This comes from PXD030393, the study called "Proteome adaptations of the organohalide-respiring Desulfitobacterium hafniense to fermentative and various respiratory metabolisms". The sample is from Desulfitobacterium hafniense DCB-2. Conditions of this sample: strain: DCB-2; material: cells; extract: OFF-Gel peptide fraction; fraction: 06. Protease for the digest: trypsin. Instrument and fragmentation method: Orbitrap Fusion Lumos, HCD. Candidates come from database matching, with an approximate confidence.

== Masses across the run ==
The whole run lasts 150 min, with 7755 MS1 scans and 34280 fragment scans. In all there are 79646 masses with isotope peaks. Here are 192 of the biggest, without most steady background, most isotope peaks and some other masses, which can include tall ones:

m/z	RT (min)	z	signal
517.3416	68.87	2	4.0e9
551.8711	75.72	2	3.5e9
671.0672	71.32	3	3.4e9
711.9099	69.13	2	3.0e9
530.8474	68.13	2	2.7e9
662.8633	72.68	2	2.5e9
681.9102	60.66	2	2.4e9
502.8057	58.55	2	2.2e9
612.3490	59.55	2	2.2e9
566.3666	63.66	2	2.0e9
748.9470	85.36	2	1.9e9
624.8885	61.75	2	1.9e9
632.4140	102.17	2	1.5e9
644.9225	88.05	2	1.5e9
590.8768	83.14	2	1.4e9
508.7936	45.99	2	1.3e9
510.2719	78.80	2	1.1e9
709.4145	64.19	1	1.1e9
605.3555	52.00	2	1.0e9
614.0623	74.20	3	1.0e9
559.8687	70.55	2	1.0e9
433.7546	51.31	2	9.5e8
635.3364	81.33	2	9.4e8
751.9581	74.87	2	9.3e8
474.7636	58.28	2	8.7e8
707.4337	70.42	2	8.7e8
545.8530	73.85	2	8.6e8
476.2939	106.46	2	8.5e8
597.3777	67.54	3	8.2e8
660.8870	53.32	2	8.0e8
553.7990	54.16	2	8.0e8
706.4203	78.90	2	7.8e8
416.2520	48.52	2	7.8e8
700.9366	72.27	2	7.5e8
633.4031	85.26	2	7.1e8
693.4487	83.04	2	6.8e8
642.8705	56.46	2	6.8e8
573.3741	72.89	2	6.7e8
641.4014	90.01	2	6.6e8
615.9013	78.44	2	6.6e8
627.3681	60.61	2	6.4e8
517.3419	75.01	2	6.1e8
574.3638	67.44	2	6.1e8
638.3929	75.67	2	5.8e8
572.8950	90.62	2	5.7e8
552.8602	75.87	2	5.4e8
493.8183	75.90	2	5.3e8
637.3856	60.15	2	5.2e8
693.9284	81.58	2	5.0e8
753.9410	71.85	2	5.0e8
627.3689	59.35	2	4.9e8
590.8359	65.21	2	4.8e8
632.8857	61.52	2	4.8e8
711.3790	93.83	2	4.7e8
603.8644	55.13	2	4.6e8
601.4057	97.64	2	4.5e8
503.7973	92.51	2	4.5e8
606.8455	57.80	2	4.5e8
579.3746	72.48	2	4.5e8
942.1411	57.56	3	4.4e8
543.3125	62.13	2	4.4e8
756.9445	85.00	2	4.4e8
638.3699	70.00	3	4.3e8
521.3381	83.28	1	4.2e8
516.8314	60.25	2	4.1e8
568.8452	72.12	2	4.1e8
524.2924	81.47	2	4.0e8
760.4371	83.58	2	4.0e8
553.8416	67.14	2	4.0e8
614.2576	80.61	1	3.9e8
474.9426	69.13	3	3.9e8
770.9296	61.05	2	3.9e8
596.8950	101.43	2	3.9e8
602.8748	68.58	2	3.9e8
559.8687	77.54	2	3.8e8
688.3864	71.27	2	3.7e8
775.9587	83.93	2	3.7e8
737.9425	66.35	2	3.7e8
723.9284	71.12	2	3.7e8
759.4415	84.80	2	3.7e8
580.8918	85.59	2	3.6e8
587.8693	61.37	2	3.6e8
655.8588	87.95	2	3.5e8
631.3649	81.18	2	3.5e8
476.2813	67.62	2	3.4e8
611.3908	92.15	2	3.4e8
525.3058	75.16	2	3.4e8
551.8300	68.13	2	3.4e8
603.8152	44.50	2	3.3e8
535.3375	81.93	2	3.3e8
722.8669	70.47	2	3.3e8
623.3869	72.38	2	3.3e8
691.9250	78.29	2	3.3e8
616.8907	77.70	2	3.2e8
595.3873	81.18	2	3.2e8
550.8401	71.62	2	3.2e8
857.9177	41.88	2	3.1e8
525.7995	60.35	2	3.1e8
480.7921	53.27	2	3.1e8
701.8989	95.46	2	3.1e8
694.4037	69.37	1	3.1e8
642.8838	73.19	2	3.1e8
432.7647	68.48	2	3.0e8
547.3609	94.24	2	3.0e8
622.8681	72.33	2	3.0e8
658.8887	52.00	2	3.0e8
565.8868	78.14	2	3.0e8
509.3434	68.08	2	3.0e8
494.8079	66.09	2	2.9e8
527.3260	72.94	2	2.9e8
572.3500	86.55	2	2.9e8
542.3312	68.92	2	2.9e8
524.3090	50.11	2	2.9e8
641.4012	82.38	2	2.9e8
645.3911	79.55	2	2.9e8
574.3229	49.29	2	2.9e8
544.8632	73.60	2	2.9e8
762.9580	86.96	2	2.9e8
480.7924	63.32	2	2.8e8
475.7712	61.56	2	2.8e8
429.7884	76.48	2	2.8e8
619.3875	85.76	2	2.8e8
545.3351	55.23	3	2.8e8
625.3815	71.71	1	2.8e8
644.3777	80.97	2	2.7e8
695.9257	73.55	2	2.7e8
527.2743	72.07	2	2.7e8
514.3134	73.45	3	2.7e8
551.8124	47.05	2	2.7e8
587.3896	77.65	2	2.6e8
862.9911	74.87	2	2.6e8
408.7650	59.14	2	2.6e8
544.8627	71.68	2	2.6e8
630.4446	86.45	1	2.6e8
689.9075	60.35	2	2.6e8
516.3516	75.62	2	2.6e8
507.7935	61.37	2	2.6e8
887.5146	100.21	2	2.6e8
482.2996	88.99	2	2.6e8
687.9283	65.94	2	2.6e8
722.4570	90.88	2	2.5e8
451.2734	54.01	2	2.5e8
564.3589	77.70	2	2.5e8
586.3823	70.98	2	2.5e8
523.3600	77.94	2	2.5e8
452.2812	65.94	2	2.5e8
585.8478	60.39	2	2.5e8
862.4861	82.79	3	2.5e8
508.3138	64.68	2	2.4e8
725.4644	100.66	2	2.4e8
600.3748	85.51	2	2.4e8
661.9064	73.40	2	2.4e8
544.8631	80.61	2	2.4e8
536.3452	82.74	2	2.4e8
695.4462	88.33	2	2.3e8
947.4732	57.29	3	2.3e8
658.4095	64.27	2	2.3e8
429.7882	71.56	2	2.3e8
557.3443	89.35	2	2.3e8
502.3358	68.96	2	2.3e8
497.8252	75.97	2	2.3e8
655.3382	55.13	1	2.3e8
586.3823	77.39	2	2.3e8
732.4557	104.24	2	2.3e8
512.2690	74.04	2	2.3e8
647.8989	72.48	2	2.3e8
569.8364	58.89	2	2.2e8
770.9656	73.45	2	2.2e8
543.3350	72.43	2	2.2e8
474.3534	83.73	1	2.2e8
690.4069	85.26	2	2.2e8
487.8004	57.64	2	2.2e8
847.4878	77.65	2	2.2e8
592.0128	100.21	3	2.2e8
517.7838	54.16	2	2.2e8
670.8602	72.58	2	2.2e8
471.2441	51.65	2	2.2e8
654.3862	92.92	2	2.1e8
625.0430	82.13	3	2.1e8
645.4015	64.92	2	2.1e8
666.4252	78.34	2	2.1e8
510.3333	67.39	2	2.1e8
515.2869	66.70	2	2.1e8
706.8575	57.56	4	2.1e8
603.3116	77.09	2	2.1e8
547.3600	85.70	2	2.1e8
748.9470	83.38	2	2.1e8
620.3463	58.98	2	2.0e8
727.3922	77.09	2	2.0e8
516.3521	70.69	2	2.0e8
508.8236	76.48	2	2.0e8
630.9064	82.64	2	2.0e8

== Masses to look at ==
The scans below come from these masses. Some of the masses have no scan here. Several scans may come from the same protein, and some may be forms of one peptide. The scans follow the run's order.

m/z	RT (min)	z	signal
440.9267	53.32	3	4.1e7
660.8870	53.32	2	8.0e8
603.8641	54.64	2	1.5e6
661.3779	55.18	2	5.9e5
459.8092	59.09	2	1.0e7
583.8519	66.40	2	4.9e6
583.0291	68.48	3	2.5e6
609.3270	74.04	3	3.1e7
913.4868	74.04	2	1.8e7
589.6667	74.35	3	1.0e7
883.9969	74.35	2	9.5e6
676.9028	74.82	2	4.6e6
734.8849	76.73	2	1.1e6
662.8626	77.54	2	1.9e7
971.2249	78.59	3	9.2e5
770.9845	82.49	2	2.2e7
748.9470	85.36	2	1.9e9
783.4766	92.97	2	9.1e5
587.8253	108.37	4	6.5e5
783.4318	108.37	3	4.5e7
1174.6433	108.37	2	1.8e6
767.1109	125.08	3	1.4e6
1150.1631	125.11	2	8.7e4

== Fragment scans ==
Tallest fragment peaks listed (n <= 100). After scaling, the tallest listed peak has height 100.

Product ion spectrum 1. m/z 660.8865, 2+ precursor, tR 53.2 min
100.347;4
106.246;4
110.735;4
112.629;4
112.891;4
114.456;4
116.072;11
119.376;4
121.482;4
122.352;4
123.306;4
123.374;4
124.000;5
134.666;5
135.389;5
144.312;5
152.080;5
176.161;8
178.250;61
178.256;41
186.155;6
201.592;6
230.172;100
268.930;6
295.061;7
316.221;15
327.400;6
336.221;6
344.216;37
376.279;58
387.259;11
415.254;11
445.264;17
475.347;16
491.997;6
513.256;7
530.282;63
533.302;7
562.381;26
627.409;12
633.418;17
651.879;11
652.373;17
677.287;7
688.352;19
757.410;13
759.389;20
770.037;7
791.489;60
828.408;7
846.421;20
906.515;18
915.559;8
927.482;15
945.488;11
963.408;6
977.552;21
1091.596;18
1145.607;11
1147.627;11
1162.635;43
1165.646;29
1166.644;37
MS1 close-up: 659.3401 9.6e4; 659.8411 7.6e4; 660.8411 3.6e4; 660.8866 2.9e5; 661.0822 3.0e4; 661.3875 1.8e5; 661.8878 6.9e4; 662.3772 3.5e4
Annotation: 376.279: y1 +K(+229.16), 475.347: y2 +V, 562.381: y3 +S, 633.418: y4 +A, 791.489: y6 +GT, 906.515: y7 +D, 977.552: y8 +A, 344.216: b1 +(+229.16)-N, 415.254: b2 +A, 530.282: b3 +D, 688.352: b5 +GT, 759.389: b6 +A, 846.421: b7 +S, 945.488: b8 +V, 513.256: b3-NH3, 828.408: b7-H2O, 927.482: b8-H2O, 316.221: a1, 387.259: a2, 651.879: precursor-H2O++, 652.373: precursor-NH3++, 230.172: whole tag
Matches:
1. (+229.16)-NADGTASVK(+229.16): very strong

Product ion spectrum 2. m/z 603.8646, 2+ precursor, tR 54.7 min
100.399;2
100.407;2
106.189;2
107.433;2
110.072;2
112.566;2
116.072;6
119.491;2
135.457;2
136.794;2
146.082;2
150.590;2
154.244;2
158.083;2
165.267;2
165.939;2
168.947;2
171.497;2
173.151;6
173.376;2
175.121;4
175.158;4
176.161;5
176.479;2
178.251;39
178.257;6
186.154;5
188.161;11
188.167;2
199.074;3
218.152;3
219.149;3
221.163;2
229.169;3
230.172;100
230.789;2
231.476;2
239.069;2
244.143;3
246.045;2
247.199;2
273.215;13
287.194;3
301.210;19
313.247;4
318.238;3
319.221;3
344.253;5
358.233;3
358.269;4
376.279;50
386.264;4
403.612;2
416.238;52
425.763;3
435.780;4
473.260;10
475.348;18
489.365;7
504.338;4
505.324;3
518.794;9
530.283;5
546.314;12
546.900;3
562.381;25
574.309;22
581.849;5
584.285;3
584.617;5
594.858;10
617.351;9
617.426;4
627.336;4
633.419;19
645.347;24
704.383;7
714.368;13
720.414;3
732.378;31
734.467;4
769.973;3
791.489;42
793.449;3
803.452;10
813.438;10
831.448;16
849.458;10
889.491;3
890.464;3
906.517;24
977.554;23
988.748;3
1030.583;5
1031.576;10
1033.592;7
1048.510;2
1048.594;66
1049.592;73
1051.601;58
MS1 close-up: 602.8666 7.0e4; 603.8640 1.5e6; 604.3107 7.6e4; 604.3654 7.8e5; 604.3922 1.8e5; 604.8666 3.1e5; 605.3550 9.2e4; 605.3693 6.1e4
Compared with scan 1, this peptide measures about 114.04 Da lighter. Shared peaks include that scan's y1, y2, y3, y4, y6 and y7. Moved by the same mass: scan 1's b2 to 301.210 (b1 here), b3 to 416.238 (b2 here), b5 to 574.309 (b4 here), b6 to 645.347 (b5 here), b7 to 732.378 (b6 here).
Annotation: 376.279: y1 +K(+229.16), 475.348: y2 +V, 562.381: y3 +S, 633.419: y4 +A, 734.467: y5 +T, 791.489: y6 +G, 906.517: y7 +D, 301.210: b1 +(+229.16)-A, 416.238: b2 +D, 473.260: b3 +G, 574.309: b4 +T, 645.347: b5 +A, 732.378: b6 +S, 831.448: b7 +V, 358.269: y1-H2O, 889.491: y7-NH3, 627.336: b5-H2O, 714.368: b6-H2O, 813.438: b7-H2O, 273.215: a1, 546.314: a4, 617.351: a5, 704.383: a6, 803.452: a7, 594.858: precursor-H2O++, 230.172: whole tag
Matches:
1. (+229.16)-ADGTASVK(+229.16): very strong

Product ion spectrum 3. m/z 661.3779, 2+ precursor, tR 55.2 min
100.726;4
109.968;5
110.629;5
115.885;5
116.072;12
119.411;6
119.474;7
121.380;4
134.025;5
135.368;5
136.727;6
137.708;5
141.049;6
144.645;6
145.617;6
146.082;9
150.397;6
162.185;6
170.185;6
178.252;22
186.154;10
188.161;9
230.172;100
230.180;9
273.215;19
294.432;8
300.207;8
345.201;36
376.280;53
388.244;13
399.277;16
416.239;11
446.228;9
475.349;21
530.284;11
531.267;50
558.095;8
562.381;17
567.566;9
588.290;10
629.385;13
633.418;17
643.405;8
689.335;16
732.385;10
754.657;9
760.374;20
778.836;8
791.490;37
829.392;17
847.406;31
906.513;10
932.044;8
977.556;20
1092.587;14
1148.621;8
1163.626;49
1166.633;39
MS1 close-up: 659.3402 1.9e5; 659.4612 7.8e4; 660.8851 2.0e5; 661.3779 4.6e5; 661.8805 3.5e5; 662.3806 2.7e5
Relative to scan 1, this peptide measures about 0.98 Da heavier. Recurring here: scan 1's y1, y2, y3, y4, y6, y7 and y8. Moved by the same mass: that scan's b1 to 345.201, b2 to 416.239, b3 to 531.267, b5 to 689.335, b6 to 760.374.
Annotation: 376.280: y1 +K(+229.16), 475.349: y2 +V, 562.381: y3 +S, 633.418: y4 +A, 791.490: y6 +GT, 906.513: y7 +D, 977.556: y8 +A, 345.201: b1 +(+229.16)-N(+0.98), 416.239: b2 +A, 531.267: b3 +D, 588.290: b4 +G, 689.335: b5 +T, 760.374: b6 +A, 847.406: b7 +S, 829.392: b7-H2O, 388.244: a2, 732.385: a6, 230.172: whole tag
Matches:
1. (+229.16)-N(+0.98)ADGTASVK(+229.16): very strong

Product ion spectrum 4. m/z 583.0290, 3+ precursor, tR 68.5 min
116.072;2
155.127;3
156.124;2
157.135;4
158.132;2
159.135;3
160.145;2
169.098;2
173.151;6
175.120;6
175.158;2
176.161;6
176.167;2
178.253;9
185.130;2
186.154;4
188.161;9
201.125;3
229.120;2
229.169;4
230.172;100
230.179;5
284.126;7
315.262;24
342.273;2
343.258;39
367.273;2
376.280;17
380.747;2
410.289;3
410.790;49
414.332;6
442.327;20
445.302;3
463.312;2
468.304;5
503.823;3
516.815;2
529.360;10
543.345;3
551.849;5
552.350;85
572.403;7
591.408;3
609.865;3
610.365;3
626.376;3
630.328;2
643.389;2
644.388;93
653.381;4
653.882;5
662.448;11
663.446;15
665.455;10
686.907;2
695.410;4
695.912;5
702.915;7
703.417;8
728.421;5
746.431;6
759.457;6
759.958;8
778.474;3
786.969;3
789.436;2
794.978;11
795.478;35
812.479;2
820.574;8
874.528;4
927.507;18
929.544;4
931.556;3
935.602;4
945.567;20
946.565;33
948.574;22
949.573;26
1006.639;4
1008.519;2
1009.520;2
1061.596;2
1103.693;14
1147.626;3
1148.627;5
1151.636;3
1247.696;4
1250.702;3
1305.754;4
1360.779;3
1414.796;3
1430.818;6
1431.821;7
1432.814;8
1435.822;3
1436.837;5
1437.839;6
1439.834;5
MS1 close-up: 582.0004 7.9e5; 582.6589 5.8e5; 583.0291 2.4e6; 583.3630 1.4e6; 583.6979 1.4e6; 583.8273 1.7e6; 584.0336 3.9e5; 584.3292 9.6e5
Annotation: 376.280: y1 +K(+229.16), 367.273: y2++ +K(+229.16), 820.574: y3 +S, 410.790: y3++, 935.602: y4 +D, 468.304: y4++, 1006.639: y5 +A, 503.823: y5++, 1103.693: y6 +P, 552.350: y6++, 609.865: y7++ +D, 1305.754: y8 +S, 653.381: y8++, 702.915: y9++ +V, 343.258: b1 +(+229.16)-L, 442.327: b2 +V, 529.360: b3 +S, 644.388: b4 +D, 812.479: b6 +PA, 927.507: b7 +D, 543.345: y6-H2O++, 626.376: b4-H2O, 315.262: a1, 414.332: a2, 169.098: PA internal, 284.126: DPA internal, 445.302: SK(+229.16) internal, 728.421: PADSK(+229.16) internal, 230.172: whole tag, 610.365: y7++ 13C, 653.882: y8++ 13C, 703.417: y9++ 13C
Matches:
1. (+229.16)-LVSDPADSK(+229.16)K(+229.16): very strong

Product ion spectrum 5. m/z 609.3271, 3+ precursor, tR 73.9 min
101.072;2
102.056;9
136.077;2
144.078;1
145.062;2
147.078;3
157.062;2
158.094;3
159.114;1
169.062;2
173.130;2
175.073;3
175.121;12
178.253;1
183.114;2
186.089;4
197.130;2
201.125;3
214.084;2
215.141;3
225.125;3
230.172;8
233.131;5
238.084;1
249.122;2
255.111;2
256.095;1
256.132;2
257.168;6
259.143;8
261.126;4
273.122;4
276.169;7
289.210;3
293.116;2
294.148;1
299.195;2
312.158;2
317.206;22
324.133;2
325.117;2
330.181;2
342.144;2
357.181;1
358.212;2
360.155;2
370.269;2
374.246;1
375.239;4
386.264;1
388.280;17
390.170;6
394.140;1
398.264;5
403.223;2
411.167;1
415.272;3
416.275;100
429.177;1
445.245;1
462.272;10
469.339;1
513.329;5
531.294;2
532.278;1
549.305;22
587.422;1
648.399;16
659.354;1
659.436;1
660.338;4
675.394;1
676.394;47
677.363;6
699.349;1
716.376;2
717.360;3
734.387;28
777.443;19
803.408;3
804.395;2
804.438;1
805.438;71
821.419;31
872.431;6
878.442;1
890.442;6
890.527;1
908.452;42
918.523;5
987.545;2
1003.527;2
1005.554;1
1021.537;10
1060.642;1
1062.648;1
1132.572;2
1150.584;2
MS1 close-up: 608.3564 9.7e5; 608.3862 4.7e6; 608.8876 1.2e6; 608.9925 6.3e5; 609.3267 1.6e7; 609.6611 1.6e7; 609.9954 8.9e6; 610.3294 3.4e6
Annotation: 175.121: y1 +R, 276.169: y2 +T, 375.239: y3 +V, 462.272: y4 +S, 549.305: y5 +S, 677.363: y6 +Q, 734.387: y7 +G, 821.419: y8 +S, 908.452: y9 +S, 1021.537: y10 +L, 1150.584: y11 +Q(+0.98), 317.206: b1 +(+229.16)-S, 416.275: b2 +V, 513.329: b3 +P, 676.394: b4 +Y, 805.438: b5 +Q(+0.98), 918.523: b6 +L, 1005.554: b7 +S, 158.094: y1-NH3, 259.143: y2-NH3, 358.212: y3-NH3, 445.245: y4-NH3, 531.294: y5-H2O, 532.278: y5-NH3, 659.354: y6-H2O, 660.338: y6-NH3, 330.181: y6-H2O++, 716.376: y7-H2O, 717.360: y7-NH3, 803.408: y8-H2O, 804.395: y8-NH3, 890.442: y9-H2O, 1003.527: y10-H2O, 398.264: b2-H2O, 987.545: b7-H2O, 289.210: a1, 388.280: a2, 648.399: a4, 777.443: a5, 890.527: a6, 145.062: SG internal, 147.078: SS-CO internal, 157.062: SS-H2O internal, 173.130: LS-CO internal, 175.073: SS internal, 183.114: LS-H2O internal, 186.089: GQ internal, 197.130: VP internal, 201.125: LS internal, 233.131: PY-CO internal, 255.111: SGQ-H2O internal, 261.126: PY internal, 273.122: SGQ internal, 293.116: YQ(+0.98) internal, 360.155: SSGQ internal, 390.170: PYQ(+0.98) internal, 101.072: Q immonium, 136.077: Y immonium, 230.172: whole tag
Matches:
1. (+229.16)-SVPYQ(+0.98)LSSGQSSVTR: very strong

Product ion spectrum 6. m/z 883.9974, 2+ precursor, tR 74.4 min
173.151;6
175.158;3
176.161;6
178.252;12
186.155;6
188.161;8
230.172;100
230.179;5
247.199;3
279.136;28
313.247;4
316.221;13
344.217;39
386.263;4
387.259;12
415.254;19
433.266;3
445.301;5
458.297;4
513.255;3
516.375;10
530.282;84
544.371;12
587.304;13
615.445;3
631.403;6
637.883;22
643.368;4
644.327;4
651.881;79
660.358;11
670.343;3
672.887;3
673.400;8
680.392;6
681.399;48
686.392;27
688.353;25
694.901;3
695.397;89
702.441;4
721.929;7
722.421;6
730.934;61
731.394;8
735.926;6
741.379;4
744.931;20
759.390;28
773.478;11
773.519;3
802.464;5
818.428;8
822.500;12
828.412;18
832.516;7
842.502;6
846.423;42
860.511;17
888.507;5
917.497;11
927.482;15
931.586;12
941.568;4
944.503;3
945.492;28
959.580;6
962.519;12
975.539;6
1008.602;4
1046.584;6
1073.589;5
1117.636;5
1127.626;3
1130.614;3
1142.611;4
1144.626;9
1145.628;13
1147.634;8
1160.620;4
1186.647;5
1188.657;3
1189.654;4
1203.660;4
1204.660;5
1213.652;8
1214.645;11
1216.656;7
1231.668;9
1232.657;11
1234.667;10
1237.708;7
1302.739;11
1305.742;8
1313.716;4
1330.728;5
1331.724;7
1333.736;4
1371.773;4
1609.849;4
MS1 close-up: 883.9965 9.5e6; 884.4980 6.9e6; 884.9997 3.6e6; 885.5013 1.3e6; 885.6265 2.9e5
Compared with scan 1, the neutral mass is about 446.22 Da heavier. The peaks in common include that scan's b1, b2, b3, b5, b6, b7 and b8. Shifted by that mass: that scan's y1 to 822.500 (y5 here), y3 to 1008.602 (y7 here), y6 to 1237.708 (y10 here).
Annotation: 279.136: y2 +PY, 822.500: y5 +K(+229.16)SV, 1008.602: y7 +SV, 1237.708: y10 +GTA, 344.217: b1 +(+229.16)-N, 415.254: b2 +A, 530.282: b3 +D, 587.304: b4 +G, 688.353: b5 +T, 759.390: b6 +A, 846.423: b7 +S, 945.492: b8 +V, 651.881: b9++ +K(+229.16), 695.397: b10++ +S, 744.931: b11++ +V, 513.255: b3-NH3, 670.343: b5-H2O, 741.379: b6-H2O, 828.412: b7-H2O, 927.482: b8-H2O, 643.368: b9-NH3++, 1371.773: b10-H2O, 686.392: b10-H2O++, 735.926: b11-H2O++, 316.221: a1, 387.259: a2, 660.358: a5, 731.394: a6, 818.428: a7, 917.497: a8, 445.301: K(+229.16)S internal, 544.371: SVK(+229.16) internal, 631.403: SVK(+229.16)S internal, 230.172: whole tag
Matches:
1. (+229.16)-NADGTASVK(+229.16)SVPY: very strong

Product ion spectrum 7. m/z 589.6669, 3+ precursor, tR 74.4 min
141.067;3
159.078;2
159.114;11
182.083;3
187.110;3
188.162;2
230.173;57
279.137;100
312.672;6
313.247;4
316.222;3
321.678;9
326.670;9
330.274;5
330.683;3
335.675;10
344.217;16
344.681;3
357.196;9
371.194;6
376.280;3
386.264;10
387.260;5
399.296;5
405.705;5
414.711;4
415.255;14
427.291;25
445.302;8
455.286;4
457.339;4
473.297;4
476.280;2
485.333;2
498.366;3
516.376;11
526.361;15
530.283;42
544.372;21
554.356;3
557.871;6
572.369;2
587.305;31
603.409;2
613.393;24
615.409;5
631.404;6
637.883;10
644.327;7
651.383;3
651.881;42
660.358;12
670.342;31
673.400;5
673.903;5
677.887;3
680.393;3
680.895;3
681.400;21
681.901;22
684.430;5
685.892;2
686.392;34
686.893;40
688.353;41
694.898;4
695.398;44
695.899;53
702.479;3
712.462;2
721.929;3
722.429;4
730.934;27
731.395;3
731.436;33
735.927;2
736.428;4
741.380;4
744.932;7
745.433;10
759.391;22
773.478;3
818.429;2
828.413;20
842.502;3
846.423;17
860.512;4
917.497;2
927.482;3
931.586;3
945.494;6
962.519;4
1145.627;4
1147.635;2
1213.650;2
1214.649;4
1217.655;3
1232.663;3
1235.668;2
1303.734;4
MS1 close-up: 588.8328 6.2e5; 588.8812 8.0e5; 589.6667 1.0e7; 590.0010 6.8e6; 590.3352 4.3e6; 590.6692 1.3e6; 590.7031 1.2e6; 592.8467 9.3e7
The same neutral mass as scan 6, at another charge and at about the same time. Shared peaks include that scan's b5, b6, b7, b8, b9++, b10++, b11++ and y2.
Annotation: 182.083: y1 +Y, 279.137: y2 +P, 344.217: b1 +(+229.16)-N, 415.255: b2 +A, 530.283: b3 +D, 587.305: b4 +G, 688.353: b5 +T, 759.391: b6 +A, 846.423: b7 +S, 945.494: b8 +V, 651.881: b9++ +K(+229.16), 695.398: b10++ +S, 744.932: b11++ +V, 670.342: b5-H2O, 741.380: b6-H2O, 828.413: b7-H2O, 927.482: b8-H2O, 686.392: b10-H2O++, 735.927: b11-H2O++, 316.222: a1, 387.260: a2, 660.358: a5, 731.395: a6, 818.429: a7, 917.497: a8, 141.067: GT-H2O internal, 159.078: GT internal, 159.114: SV-CO internal, 187.110: SV internal, 427.291: K(+229.16)S-H2O internal, 445.302: K(+229.16)S internal, 457.339: VK(+229.16) internal, 526.361: SVK(+229.16)-H2O internal, 544.372: SVK(+229.16) internal, 615.409: ASVK(+229.16) internal, 631.404: SVK(+229.16)S internal, 230.173: whole tag, 686.893: b10-H2O++ 13C, 695.899: b10++ 13C, 745.433: b11++ 13C
Matches:
1. (+229.16)-NADGTASVK(+229.16)SVPY: very strong

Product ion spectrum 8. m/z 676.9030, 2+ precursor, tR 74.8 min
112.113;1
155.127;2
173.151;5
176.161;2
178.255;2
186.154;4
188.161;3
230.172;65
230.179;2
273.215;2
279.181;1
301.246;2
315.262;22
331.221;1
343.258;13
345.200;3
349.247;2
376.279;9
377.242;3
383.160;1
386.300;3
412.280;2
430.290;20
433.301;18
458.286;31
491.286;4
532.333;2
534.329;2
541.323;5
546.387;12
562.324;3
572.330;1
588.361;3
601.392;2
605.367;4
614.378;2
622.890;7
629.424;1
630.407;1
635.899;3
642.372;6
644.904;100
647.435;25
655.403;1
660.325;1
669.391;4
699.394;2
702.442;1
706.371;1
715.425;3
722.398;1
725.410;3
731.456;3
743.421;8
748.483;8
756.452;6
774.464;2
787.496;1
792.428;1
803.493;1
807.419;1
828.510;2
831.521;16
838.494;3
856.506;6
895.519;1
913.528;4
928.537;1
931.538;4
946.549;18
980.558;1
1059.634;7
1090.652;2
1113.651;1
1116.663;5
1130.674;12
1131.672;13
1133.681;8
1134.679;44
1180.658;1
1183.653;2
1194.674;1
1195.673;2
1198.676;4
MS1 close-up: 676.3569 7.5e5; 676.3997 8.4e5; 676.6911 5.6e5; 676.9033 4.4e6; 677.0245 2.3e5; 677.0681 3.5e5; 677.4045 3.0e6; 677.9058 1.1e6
Annotation: 376.279: y1 +K(+229.16), 433.301: y2 +G, 546.387: y3 +L, 647.435: y4 +T, 748.483: y5 +T, 895.519: y6 +M(+15.99), 343.258: b1 +(+229.16)-I, 458.286: b2 +D, 706.371: b4 +M(+15.99)T, 807.419: b5 +T, 629.424: y4-H2O, 630.407: y4-NH3, 731.456: y5-NH3, 831.521: y6-CH4SO, 946.549: y7-CH4SO, 541.323: b3-CH4SO, 642.372: b4-CH4SO, 743.421: b5-CH4SO, 856.506: b6-CH4SO, 913.528: b7-CH4SO, 315.262: a1, 430.290: a2, 644.904: precursor-CH4SO++, 230.172: whole tag
Matches:
1. (+229.16)-IDM(+15.99)TTLGK(+229.16): very strong

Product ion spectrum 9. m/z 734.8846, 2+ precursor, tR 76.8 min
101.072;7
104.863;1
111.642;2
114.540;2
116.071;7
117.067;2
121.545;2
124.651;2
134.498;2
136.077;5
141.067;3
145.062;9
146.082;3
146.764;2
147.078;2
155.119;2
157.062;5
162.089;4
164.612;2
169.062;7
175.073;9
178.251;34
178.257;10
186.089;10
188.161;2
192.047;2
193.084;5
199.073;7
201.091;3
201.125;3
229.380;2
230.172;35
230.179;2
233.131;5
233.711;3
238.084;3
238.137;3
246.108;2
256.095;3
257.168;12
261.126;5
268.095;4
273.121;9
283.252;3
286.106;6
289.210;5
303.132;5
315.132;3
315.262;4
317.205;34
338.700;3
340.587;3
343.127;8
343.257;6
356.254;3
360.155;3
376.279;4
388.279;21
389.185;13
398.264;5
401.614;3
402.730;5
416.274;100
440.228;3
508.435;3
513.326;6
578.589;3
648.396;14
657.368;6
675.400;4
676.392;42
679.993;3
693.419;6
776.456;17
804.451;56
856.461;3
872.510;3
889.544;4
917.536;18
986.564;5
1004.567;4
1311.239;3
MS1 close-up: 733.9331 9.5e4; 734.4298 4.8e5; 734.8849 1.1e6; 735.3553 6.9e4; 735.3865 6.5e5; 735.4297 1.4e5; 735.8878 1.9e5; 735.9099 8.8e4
Against scan 5, this peptide measures about 357.20 Da lighter. Recurring here: that scan's b1, b2, b3 and b4.
Annotation: 193.084: y2 +SS, 317.205: b1 +(+229.16)-S, 416.274: b2 +V, 513.326: b3 +P, 676.392: b4 +Y, 804.451: b5 +Q, 917.536: b6 +L, 1004.567: b7 +S, 175.073: y2-H2O, 303.132: y3-H2O, 360.155: y4-H2O, 398.264: b2-H2O, 986.564: b7-H2O, 289.210: a1, 388.279: a2, 648.396: a4, 776.456: a5, 889.544: a6, 117.067: SG-CO internal, 145.062: SG internal, 186.089: GQ internal, 201.125: LS internal, 233.131: PY-CO internal, 261.126: PY internal, 273.121: SGQ internal, 389.185: PYQ internal, 101.072: Q immonium, 136.077: Y immonium, 230.172: whole tag
Matches:
1. (+229.16)-SVPYQLSSGQSS: very strong

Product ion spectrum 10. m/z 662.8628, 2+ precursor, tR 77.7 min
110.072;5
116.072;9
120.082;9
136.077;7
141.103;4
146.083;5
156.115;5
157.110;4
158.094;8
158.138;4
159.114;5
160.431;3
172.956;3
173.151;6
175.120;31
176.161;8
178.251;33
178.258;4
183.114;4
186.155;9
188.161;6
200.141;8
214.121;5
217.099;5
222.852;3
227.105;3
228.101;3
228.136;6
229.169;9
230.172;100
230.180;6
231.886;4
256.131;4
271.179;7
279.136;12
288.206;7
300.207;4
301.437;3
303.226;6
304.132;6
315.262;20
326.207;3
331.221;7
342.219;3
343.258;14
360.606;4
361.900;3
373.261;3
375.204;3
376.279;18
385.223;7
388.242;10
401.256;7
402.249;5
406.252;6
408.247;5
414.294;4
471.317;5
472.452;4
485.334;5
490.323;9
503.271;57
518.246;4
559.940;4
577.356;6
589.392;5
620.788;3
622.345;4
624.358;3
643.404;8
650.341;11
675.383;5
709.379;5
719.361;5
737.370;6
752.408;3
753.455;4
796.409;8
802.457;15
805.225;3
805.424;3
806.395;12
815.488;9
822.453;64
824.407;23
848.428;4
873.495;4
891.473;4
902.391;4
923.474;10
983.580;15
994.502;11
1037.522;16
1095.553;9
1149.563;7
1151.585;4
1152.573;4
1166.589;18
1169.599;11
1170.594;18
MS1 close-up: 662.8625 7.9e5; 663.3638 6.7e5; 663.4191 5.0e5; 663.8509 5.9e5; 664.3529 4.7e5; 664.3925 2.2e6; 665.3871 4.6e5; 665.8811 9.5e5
Annotation: 175.120: y1 +R, 288.206: y2 +I, 402.249: y3 +N, 675.383: y6 +SSV, 822.453: y7 +F, 994.502: y9 +GD, 331.221: b1 +(+229.16)-T, 388.242: b2 +G, 503.271: b3 +D, 650.341: b4 +F, 737.370: b5 +S, 824.407: b6 +S, 923.474: b7 +V, 1037.522: b8 +N, 157.110: y1-H2O, 158.094: y1-NH3, 271.179: y2-NH3, 385.223: y3-NH3, 805.424: y7-NH3, 719.361: b5-H2O, 806.395: b6-H2O, 303.226: a1, 622.345: a4, 709.379: a5, 796.409: a6, 120.082: F immonium, 230.172: whole tag
Matches:
1. (+229.16)-TGDFSSVNIR: very strong

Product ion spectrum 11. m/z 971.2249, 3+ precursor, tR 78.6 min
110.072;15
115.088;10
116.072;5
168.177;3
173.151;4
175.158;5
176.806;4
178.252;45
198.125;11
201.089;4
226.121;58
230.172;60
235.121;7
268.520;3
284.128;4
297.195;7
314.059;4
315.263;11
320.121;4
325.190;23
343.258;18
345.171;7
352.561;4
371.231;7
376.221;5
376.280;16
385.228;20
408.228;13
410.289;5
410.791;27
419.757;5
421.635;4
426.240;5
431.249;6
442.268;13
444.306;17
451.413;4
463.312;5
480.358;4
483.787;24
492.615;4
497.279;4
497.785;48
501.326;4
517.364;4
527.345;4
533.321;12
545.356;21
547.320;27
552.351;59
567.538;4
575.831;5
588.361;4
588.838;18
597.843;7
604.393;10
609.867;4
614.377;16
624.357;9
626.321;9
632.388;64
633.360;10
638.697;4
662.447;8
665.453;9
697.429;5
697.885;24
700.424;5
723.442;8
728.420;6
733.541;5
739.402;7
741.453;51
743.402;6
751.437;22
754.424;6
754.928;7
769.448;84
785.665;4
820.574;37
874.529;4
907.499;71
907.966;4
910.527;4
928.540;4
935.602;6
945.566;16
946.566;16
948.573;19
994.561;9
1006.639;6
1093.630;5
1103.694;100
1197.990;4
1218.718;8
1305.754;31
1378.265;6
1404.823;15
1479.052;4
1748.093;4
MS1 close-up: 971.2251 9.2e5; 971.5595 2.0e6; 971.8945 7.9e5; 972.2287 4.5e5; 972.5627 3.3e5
Against scan 4, this peptide measures about 1164.59 Da heavier. The peaks in common include scan 4's y3, y3++, y4, y5, y6, y6++, y7++ and y8.
Annotation: 376.280: y1 +K(+229.16), 733.541: y2 +K(+229.16), 820.574: y3 +S, 410.791: y3++, 935.602: y4 +D, 1006.639: y5 +A, 1103.694: y6 +P, 552.351: y6++, 1218.718: y7 +D, 609.867: y7++, 1305.754: y8 +S, 1404.823: y9 +V, 343.258: b1 +(+229.16)-L, 444.306: b2 +T, 545.356: b3 +T, 632.388: b4 +S, 769.448: b5 +H, 385.228: b5++, 994.561: b7 +PQ, 497.785: b7++, 1093.630: b8 +V, 547.320: b8++, 597.843: b9++ +T, 633.360: b10++ +A, 697.885: b11++ +E, 754.424: b12++ +L, 527.345: b3-H2O, 614.377: b4-H2O, 751.437: b5-H2O, 376.221: b5-H2O++, 588.838: b9-H2O++, 624.357: b10-H2O++, 315.263: a1, 517.364: a3, 604.393: a4, 741.453: a5, 198.125: PQ-CO internal, 201.089: AE internal, 226.121: PQ internal, 235.121: HP internal, 284.128: DPA internal, 325.190: PQV internal, 426.240: PQVT internal, 497.279: PQVTA internal, 626.321: PQVTAE internal, 728.420: PADSK(+229.16) internal, 110.072: H immonium, 230.172: whole tag, 754.928: b12++ 13C
Matches:
1. (+229.16)-LTTSHPQVTAELVSDPADSK(+229.16)K(+229.16): very strong

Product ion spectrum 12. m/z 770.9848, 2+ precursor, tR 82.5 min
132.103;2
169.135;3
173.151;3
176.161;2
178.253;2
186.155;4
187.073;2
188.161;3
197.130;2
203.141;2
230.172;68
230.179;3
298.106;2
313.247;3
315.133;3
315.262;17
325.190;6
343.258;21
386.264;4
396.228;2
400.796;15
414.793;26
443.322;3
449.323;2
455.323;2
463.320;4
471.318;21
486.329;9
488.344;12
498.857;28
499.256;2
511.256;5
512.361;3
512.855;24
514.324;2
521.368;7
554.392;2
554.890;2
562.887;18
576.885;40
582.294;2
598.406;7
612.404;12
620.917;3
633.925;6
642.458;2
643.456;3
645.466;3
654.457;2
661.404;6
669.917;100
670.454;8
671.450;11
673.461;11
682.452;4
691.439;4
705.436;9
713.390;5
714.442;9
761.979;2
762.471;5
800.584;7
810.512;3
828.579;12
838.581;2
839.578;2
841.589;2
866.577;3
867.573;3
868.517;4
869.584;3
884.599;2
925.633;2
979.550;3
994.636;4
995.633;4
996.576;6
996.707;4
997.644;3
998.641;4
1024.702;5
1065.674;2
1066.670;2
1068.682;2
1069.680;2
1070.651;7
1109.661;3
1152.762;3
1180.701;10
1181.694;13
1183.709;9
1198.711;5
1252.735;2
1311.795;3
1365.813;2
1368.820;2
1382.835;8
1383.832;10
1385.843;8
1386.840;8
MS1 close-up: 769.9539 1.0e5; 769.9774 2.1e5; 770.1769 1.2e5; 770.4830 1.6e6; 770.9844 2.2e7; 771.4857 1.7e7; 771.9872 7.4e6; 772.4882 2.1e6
Annotation: 132.103: y1 +L, 203.141: y2 +A, 713.390: y7, 1070.651: y8 +K(+229.16), 1198.711: y9 +Q, 343.258: b1 +(+229.16)-I, 471.318: b2 +Q, 828.579: b3 +K(+229.16), 925.633: b4 +P, 1024.702: b5 +V, 512.855: b5++, 1152.762: b6 +Q, 576.885: b6++, 612.404: b7++ +A, 669.917: b8++ +D, 705.436: b9++ +A, 499.256: y5-H2O, 1180.701: y9-H2O, 1181.694: y9-NH3, 661.404: b8-NH3++, 315.262: a1, 443.322: a2, 800.584: a3, 996.707: a5, 761.979: precursor-H2O++, 762.471: precursor-NH3++, 169.135: PV-CO internal, 187.073: AD internal, 197.130: PV internal, 315.133: QAD internal, 325.190: PVQ internal, 396.228: PVQA internal, 455.323: K(+229.16)P internal, 486.329: QK(+229.16) internal, 511.256: PVQAD internal, 554.392: K(+229.16)PV internal, 582.294: PVQADA internal, 682.452: QK(+229.16)PV internal, 230.172: whole tag
Matches:
1. (+229.16)-IQK(+229.16)PVQADAL: very strong

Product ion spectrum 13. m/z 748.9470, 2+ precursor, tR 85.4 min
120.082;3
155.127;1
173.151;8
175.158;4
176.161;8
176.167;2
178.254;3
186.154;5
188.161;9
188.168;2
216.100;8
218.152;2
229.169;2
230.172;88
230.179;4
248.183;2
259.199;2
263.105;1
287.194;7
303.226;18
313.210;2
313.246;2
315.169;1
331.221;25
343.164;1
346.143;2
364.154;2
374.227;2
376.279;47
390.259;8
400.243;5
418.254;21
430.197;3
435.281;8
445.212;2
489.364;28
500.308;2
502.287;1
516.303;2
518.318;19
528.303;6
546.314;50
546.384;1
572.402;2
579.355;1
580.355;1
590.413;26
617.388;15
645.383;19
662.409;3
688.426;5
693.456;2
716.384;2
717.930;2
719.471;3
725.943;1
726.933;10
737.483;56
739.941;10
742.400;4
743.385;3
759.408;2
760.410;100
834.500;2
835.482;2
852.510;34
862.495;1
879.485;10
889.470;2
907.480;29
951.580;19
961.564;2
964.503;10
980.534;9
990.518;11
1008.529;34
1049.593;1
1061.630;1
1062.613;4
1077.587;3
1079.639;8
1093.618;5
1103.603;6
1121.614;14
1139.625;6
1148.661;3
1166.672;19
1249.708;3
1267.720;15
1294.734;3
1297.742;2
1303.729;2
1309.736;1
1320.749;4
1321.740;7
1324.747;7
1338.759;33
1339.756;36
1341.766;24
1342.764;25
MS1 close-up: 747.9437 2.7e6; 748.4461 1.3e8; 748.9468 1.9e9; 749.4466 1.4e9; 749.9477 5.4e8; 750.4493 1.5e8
Annotation: 376.279: y1 +K(+229.16), 489.364: y2 +L, 590.413: y3 +T, 737.483: y4 +F, 852.510: y5 +D, 951.580: y6 +V, 1079.639: y7 +Q, 1166.672: y8 +S, 331.221: b1 +(+229.16)-T, 418.254: b2 +S, 546.314: b3 +Q, 645.383: b4 +V, 760.410: b5 +D, 907.480: b6 +F, 1008.529: b7 +T, 1121.614: b8 +L, 572.402: y3-H2O, 719.471: y4-H2O, 834.500: y5-H2O, 835.482: y5-NH3, 1061.630: y7-H2O, 1062.613: y7-NH3, 1148.661: y8-H2O, 400.243: b2-H2O, 528.303: b3-H2O, 742.400: b5-H2O, 743.385: b5-NH3, 889.470: b6-H2O, 990.518: b7-H2O, 1103.603: b8-H2O, 303.226: a1, 390.259: a2, 518.318: a3, 617.388: a4, 879.485: a6, 980.534: a7, 1093.618: a8, 739.941: precursor-H2O++, 216.100: SQ internal, 263.105: DF internal, 315.169: SQV internal, 343.164: QVD internal, 346.143: DFT-H2O internal, 364.154: DFT internal, 430.197: SQVD internal, 120.082: F immonium, 230.172: whole tag
Matches:
1. (+229.16)-TSQVDFTLK(+229.16): very strong

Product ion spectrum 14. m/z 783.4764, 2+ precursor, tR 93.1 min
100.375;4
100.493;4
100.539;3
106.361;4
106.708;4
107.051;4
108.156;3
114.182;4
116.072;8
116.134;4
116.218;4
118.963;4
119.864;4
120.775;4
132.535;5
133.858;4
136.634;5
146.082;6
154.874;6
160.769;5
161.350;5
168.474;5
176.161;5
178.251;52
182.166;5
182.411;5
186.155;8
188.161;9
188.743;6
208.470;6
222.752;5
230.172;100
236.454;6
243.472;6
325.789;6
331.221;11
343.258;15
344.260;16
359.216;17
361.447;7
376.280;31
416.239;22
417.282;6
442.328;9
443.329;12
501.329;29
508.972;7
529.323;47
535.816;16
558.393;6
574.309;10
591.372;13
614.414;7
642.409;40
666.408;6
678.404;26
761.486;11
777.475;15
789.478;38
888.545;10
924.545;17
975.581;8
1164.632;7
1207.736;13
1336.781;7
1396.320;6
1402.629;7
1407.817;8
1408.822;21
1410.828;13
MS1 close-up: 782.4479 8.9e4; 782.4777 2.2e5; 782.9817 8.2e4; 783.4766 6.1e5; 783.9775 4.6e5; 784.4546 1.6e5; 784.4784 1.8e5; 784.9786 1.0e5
Annotation: 376.280: y1 +K(+229.16), 591.372: y3 +NT, 678.404: y4 +S, 777.475: y5 +V, 924.545: y6 +F, 1207.736: y9 +GLI, 359.216: b1 +(+229.16)-E, 416.239: b2 +G, 529.323: b3 +L, 642.409: b4 +I, 789.478: b5 +F, 888.545: b6 +V, 975.581: b7 +S, 331.221: a1, 501.329: a3, 614.414: a4, 761.486: a5, 230.172: whole tag
Matches:
1. (+229.16)-EGLIFVSNTK(+229.16): very strong

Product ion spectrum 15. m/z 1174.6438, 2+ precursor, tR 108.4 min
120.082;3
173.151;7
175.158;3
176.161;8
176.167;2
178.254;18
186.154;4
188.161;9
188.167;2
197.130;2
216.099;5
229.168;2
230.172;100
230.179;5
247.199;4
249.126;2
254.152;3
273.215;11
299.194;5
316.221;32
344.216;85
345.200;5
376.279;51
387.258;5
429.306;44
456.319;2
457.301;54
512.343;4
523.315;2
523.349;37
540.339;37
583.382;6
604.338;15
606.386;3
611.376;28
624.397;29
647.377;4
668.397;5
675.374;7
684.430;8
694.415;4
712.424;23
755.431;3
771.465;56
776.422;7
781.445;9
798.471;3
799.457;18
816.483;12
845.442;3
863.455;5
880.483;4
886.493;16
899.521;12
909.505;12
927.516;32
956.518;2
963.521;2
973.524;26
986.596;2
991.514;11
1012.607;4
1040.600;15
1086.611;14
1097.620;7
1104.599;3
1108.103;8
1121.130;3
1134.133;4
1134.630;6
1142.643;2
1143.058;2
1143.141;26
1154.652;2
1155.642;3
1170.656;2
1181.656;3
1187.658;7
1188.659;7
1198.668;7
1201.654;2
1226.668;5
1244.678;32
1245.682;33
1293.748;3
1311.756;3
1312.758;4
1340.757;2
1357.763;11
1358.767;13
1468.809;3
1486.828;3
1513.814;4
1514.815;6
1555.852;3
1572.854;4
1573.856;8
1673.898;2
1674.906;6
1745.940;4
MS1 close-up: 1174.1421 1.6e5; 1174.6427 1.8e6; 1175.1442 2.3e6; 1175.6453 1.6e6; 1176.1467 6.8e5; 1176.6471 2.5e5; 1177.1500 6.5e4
Annotation: 376.279: y1 +K(+229.16), 523.349: y2 +F, 624.397: y3 +T, 771.465: y4 +F, 886.493: y5 +D, 973.524: y6 +S, 1086.611: y7 +L, 1187.658: y8 +T, 1244.678: y9 +G, 1357.763: y10 +I, 1572.854: y12 +SQ, 1673.898: y13 +T, 344.216: b1 +(+229.16)-N, 457.301: b2 +L, 604.338: b3 +M(+15.99), 675.374: b4 +A, 776.422: b5 +T, 863.455: b6 +S, 991.514: b7 +Q, 1104.599: b8 +I, 606.386: y3-H2O, 1226.668: y9-H2O, 1468.809: y11-NH3, 540.339: b3-CH4SO, 611.376: b4-CH4SO, 712.424: b5-CH4SO, 799.457: b6-CH4SO, 845.442: b6-H2O, 927.516: b7-CH4SO, 1040.600: b8-CH4SO, 1097.620: b9-CH4SO, 1198.668: b10-CH4SO, 1311.756: b11-CH4SO, 1513.814: b13-CH4SO, 316.221: a1, 429.306: a2, 647.377: a4, 963.521: a7, 1142.643: precursor-CH4SO++, 216.099: SQ internal, 249.126: FT internal, 120.082: F immonium, 230.172: whole tag, 1188.659: y8 13C, 1245.682: y9 13C, 1312.758: b11-CH4SO 13C, 1358.767: y10 13C, 1514.815: b13-CH4SO 13C
Matches:
1. (+229.16)-NLM(+15.99)ATSQIGTLSDFTFK(+229.16): very strong

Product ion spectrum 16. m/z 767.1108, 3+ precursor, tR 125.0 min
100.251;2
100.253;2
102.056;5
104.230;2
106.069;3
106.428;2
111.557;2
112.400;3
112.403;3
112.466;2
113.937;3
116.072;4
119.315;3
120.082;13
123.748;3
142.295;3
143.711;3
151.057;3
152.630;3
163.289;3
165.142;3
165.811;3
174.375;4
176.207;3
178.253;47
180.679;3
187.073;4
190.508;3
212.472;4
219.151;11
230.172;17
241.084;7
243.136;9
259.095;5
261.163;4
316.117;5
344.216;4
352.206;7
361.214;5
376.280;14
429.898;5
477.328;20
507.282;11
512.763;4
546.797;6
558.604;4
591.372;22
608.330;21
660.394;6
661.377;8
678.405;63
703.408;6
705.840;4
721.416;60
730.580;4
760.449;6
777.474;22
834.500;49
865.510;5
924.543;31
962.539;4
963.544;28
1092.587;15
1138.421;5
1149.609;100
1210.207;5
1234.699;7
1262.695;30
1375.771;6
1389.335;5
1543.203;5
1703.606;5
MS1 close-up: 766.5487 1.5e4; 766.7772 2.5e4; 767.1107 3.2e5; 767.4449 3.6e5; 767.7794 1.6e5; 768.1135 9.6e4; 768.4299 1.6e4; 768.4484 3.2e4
Against scan 14, the neutral mass is about 733.37 Da heavier. Recurring here: scan 14's y1, y3, y4, y5 and y6. Shifted by that mass: that scan's b1 to 1092.587 (b7 here), b2 to 1149.609 (b8 here), b3 to 1262.695 (b9 here), b4 to 1375.771 (b10 here).
Annotation: 376.280: y1 +K(+229.16), 477.328: y2 +T, 591.372: y3 +N, 678.405: y4 +S, 777.474: y5 +V, 924.543: y6 +F, 344.216: b1 +(+229.16)-N, 507.282: b2 +Y, 608.330: b3 +T, 721.416: b4 +L, 834.500: b5 +L, 963.544: b6 +E, 1092.587: b7 +E, 1149.609: b8 +G, 1262.695: b9 +L, 1375.771: b10 +I, 660.394: y4-H2O, 661.377: y4-NH3, 760.449: y5-NH3, 703.408: b4-H2O, 1234.699: a9, 187.073: EG internal, 241.084: EE-H2O internal, 243.136: LE internal, 259.095: EE internal, 261.163: IF internal, 316.117: EEG internal, 102.056: E immonium, 120.082: F immonium, 230.172: whole tag
Matches:
1. (+229.16)-NYTLLEEGLIFVSNTK(+229.16): very strong

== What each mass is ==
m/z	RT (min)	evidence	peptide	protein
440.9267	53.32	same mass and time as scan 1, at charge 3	(+229.16)-NADGTASVK(+229.16)	Putative cell wall binding repeat 2-containing protein (B8FWI6)
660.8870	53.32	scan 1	(+229.16)-NADGTASVK(+229.16)	Putative cell wall binding repeat 2-containing protein (B8FWI6)
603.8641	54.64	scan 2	(+229.16)-ADGTASVK(+229.16)	Putative cell wall binding repeat 2-containing protein (B8FWI6)
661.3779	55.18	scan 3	(+229.16)-N(+0.98)ADGTASVK(+229.16)	Putative cell wall binding repeat 2-containing protein (B8FWI6)
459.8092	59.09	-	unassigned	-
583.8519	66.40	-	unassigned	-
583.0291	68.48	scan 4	(+229.16)-LVSDPADSK(+229.16)K(+229.16)	Putative cell wall binding repeat 2-containing protein (B8FWI6)
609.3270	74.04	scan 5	(+229.16)-SVPYQ(+0.98)LSSGQSSVTR	Putative cell wall binding repeat 2-containing protein (B8FWI6)
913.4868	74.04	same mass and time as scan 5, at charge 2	(+229.16)-SVPYQ(+0.98)LSSGQSSVTR	Putative cell wall binding repeat 2-containing protein (B8FWI6)
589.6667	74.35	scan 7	(+229.16)-NADGTASVK(+229.16)SVPY	Putative cell wall binding repeat 2-containing protein (B8FWI6)
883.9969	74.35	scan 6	(+229.16)-NADGTASVK(+229.16)SVPY	Putative cell wall binding repeat 2-containing protein (B8FWI6)
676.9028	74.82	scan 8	(+229.16)-IDM(+15.99)TTLGK(+229.16)	Putative cell wall binding repeat 2-containing protein (B8FWI6)
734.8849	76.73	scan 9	(+229.16)-SVPYQLSSGQSS	Putative cell wall binding repeat 2-containing protein (B8FWI6)
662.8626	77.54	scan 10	(+229.16)-TGDFSSVNIR	Putative cell wall binding repeat 2-containing protein (B8FWI6)
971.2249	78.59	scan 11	(+229.16)-LTTSHPQVTAELVSDPADSK(+229.16)K(+229.16)	Putative cell wall binding repeat 2-containing protein (B8FWI6)
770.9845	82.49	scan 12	(+229.16)-IQK(+229.16)PVQADAL	Putative cell wall binding repeat 2-containing protein (B8FWI6)
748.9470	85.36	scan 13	(+229.16)-TSQVDFTLK(+229.16)	Putative cell wall binding repeat 2-containing protein (B8FWI6)
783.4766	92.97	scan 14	(+229.16)-EGLIFVSNTK(+229.16)	Putative cell wall binding repeat 2-containing protein (B8FWI6)
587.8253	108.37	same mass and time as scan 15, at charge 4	(+229.16)-NLM(+15.99)ATSQIGTLSDFTFK(+229.16)	Putative cell wall binding repeat 2-containing protein (B8FWI6)
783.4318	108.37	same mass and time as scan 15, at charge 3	(+229.16)-NLM(+15.99)ATSQIGTLSDFTFK(+229.16)	Putative cell wall binding repeat 2-containing protein (B8FWI6)
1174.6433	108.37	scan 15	(+229.16)-NLM(+15.99)ATSQIGTLSDFTFK(+229.16)	Putative cell wall binding repeat 2-containing protein (B8FWI6)
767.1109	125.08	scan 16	(+229.16)-NYTLLEEGLIFVSNTK(+229.16)	Putative cell wall binding repeat 2-containing protein (B8FWI6)
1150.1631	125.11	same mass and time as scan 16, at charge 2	(+229.16)-NYTLLEEGLIFVSNTK(+229.16)	Putative cell wall binding repeat 2-containing protein (B8FWI6)

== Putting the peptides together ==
- Scans 1, 2, 3, 4, 5, 6, 7, 8, 9, 10, 11, 12, 13, 14, 15 and 16: 14 peptides of Putative cell wall binding repeat 2-containing protein (Dhaf_4483, B8FWI6). These scans cover residues 494-510, 541-556, 564-584, 613-621, 680-703, 712-731 and 781-788 of its 1135 residues.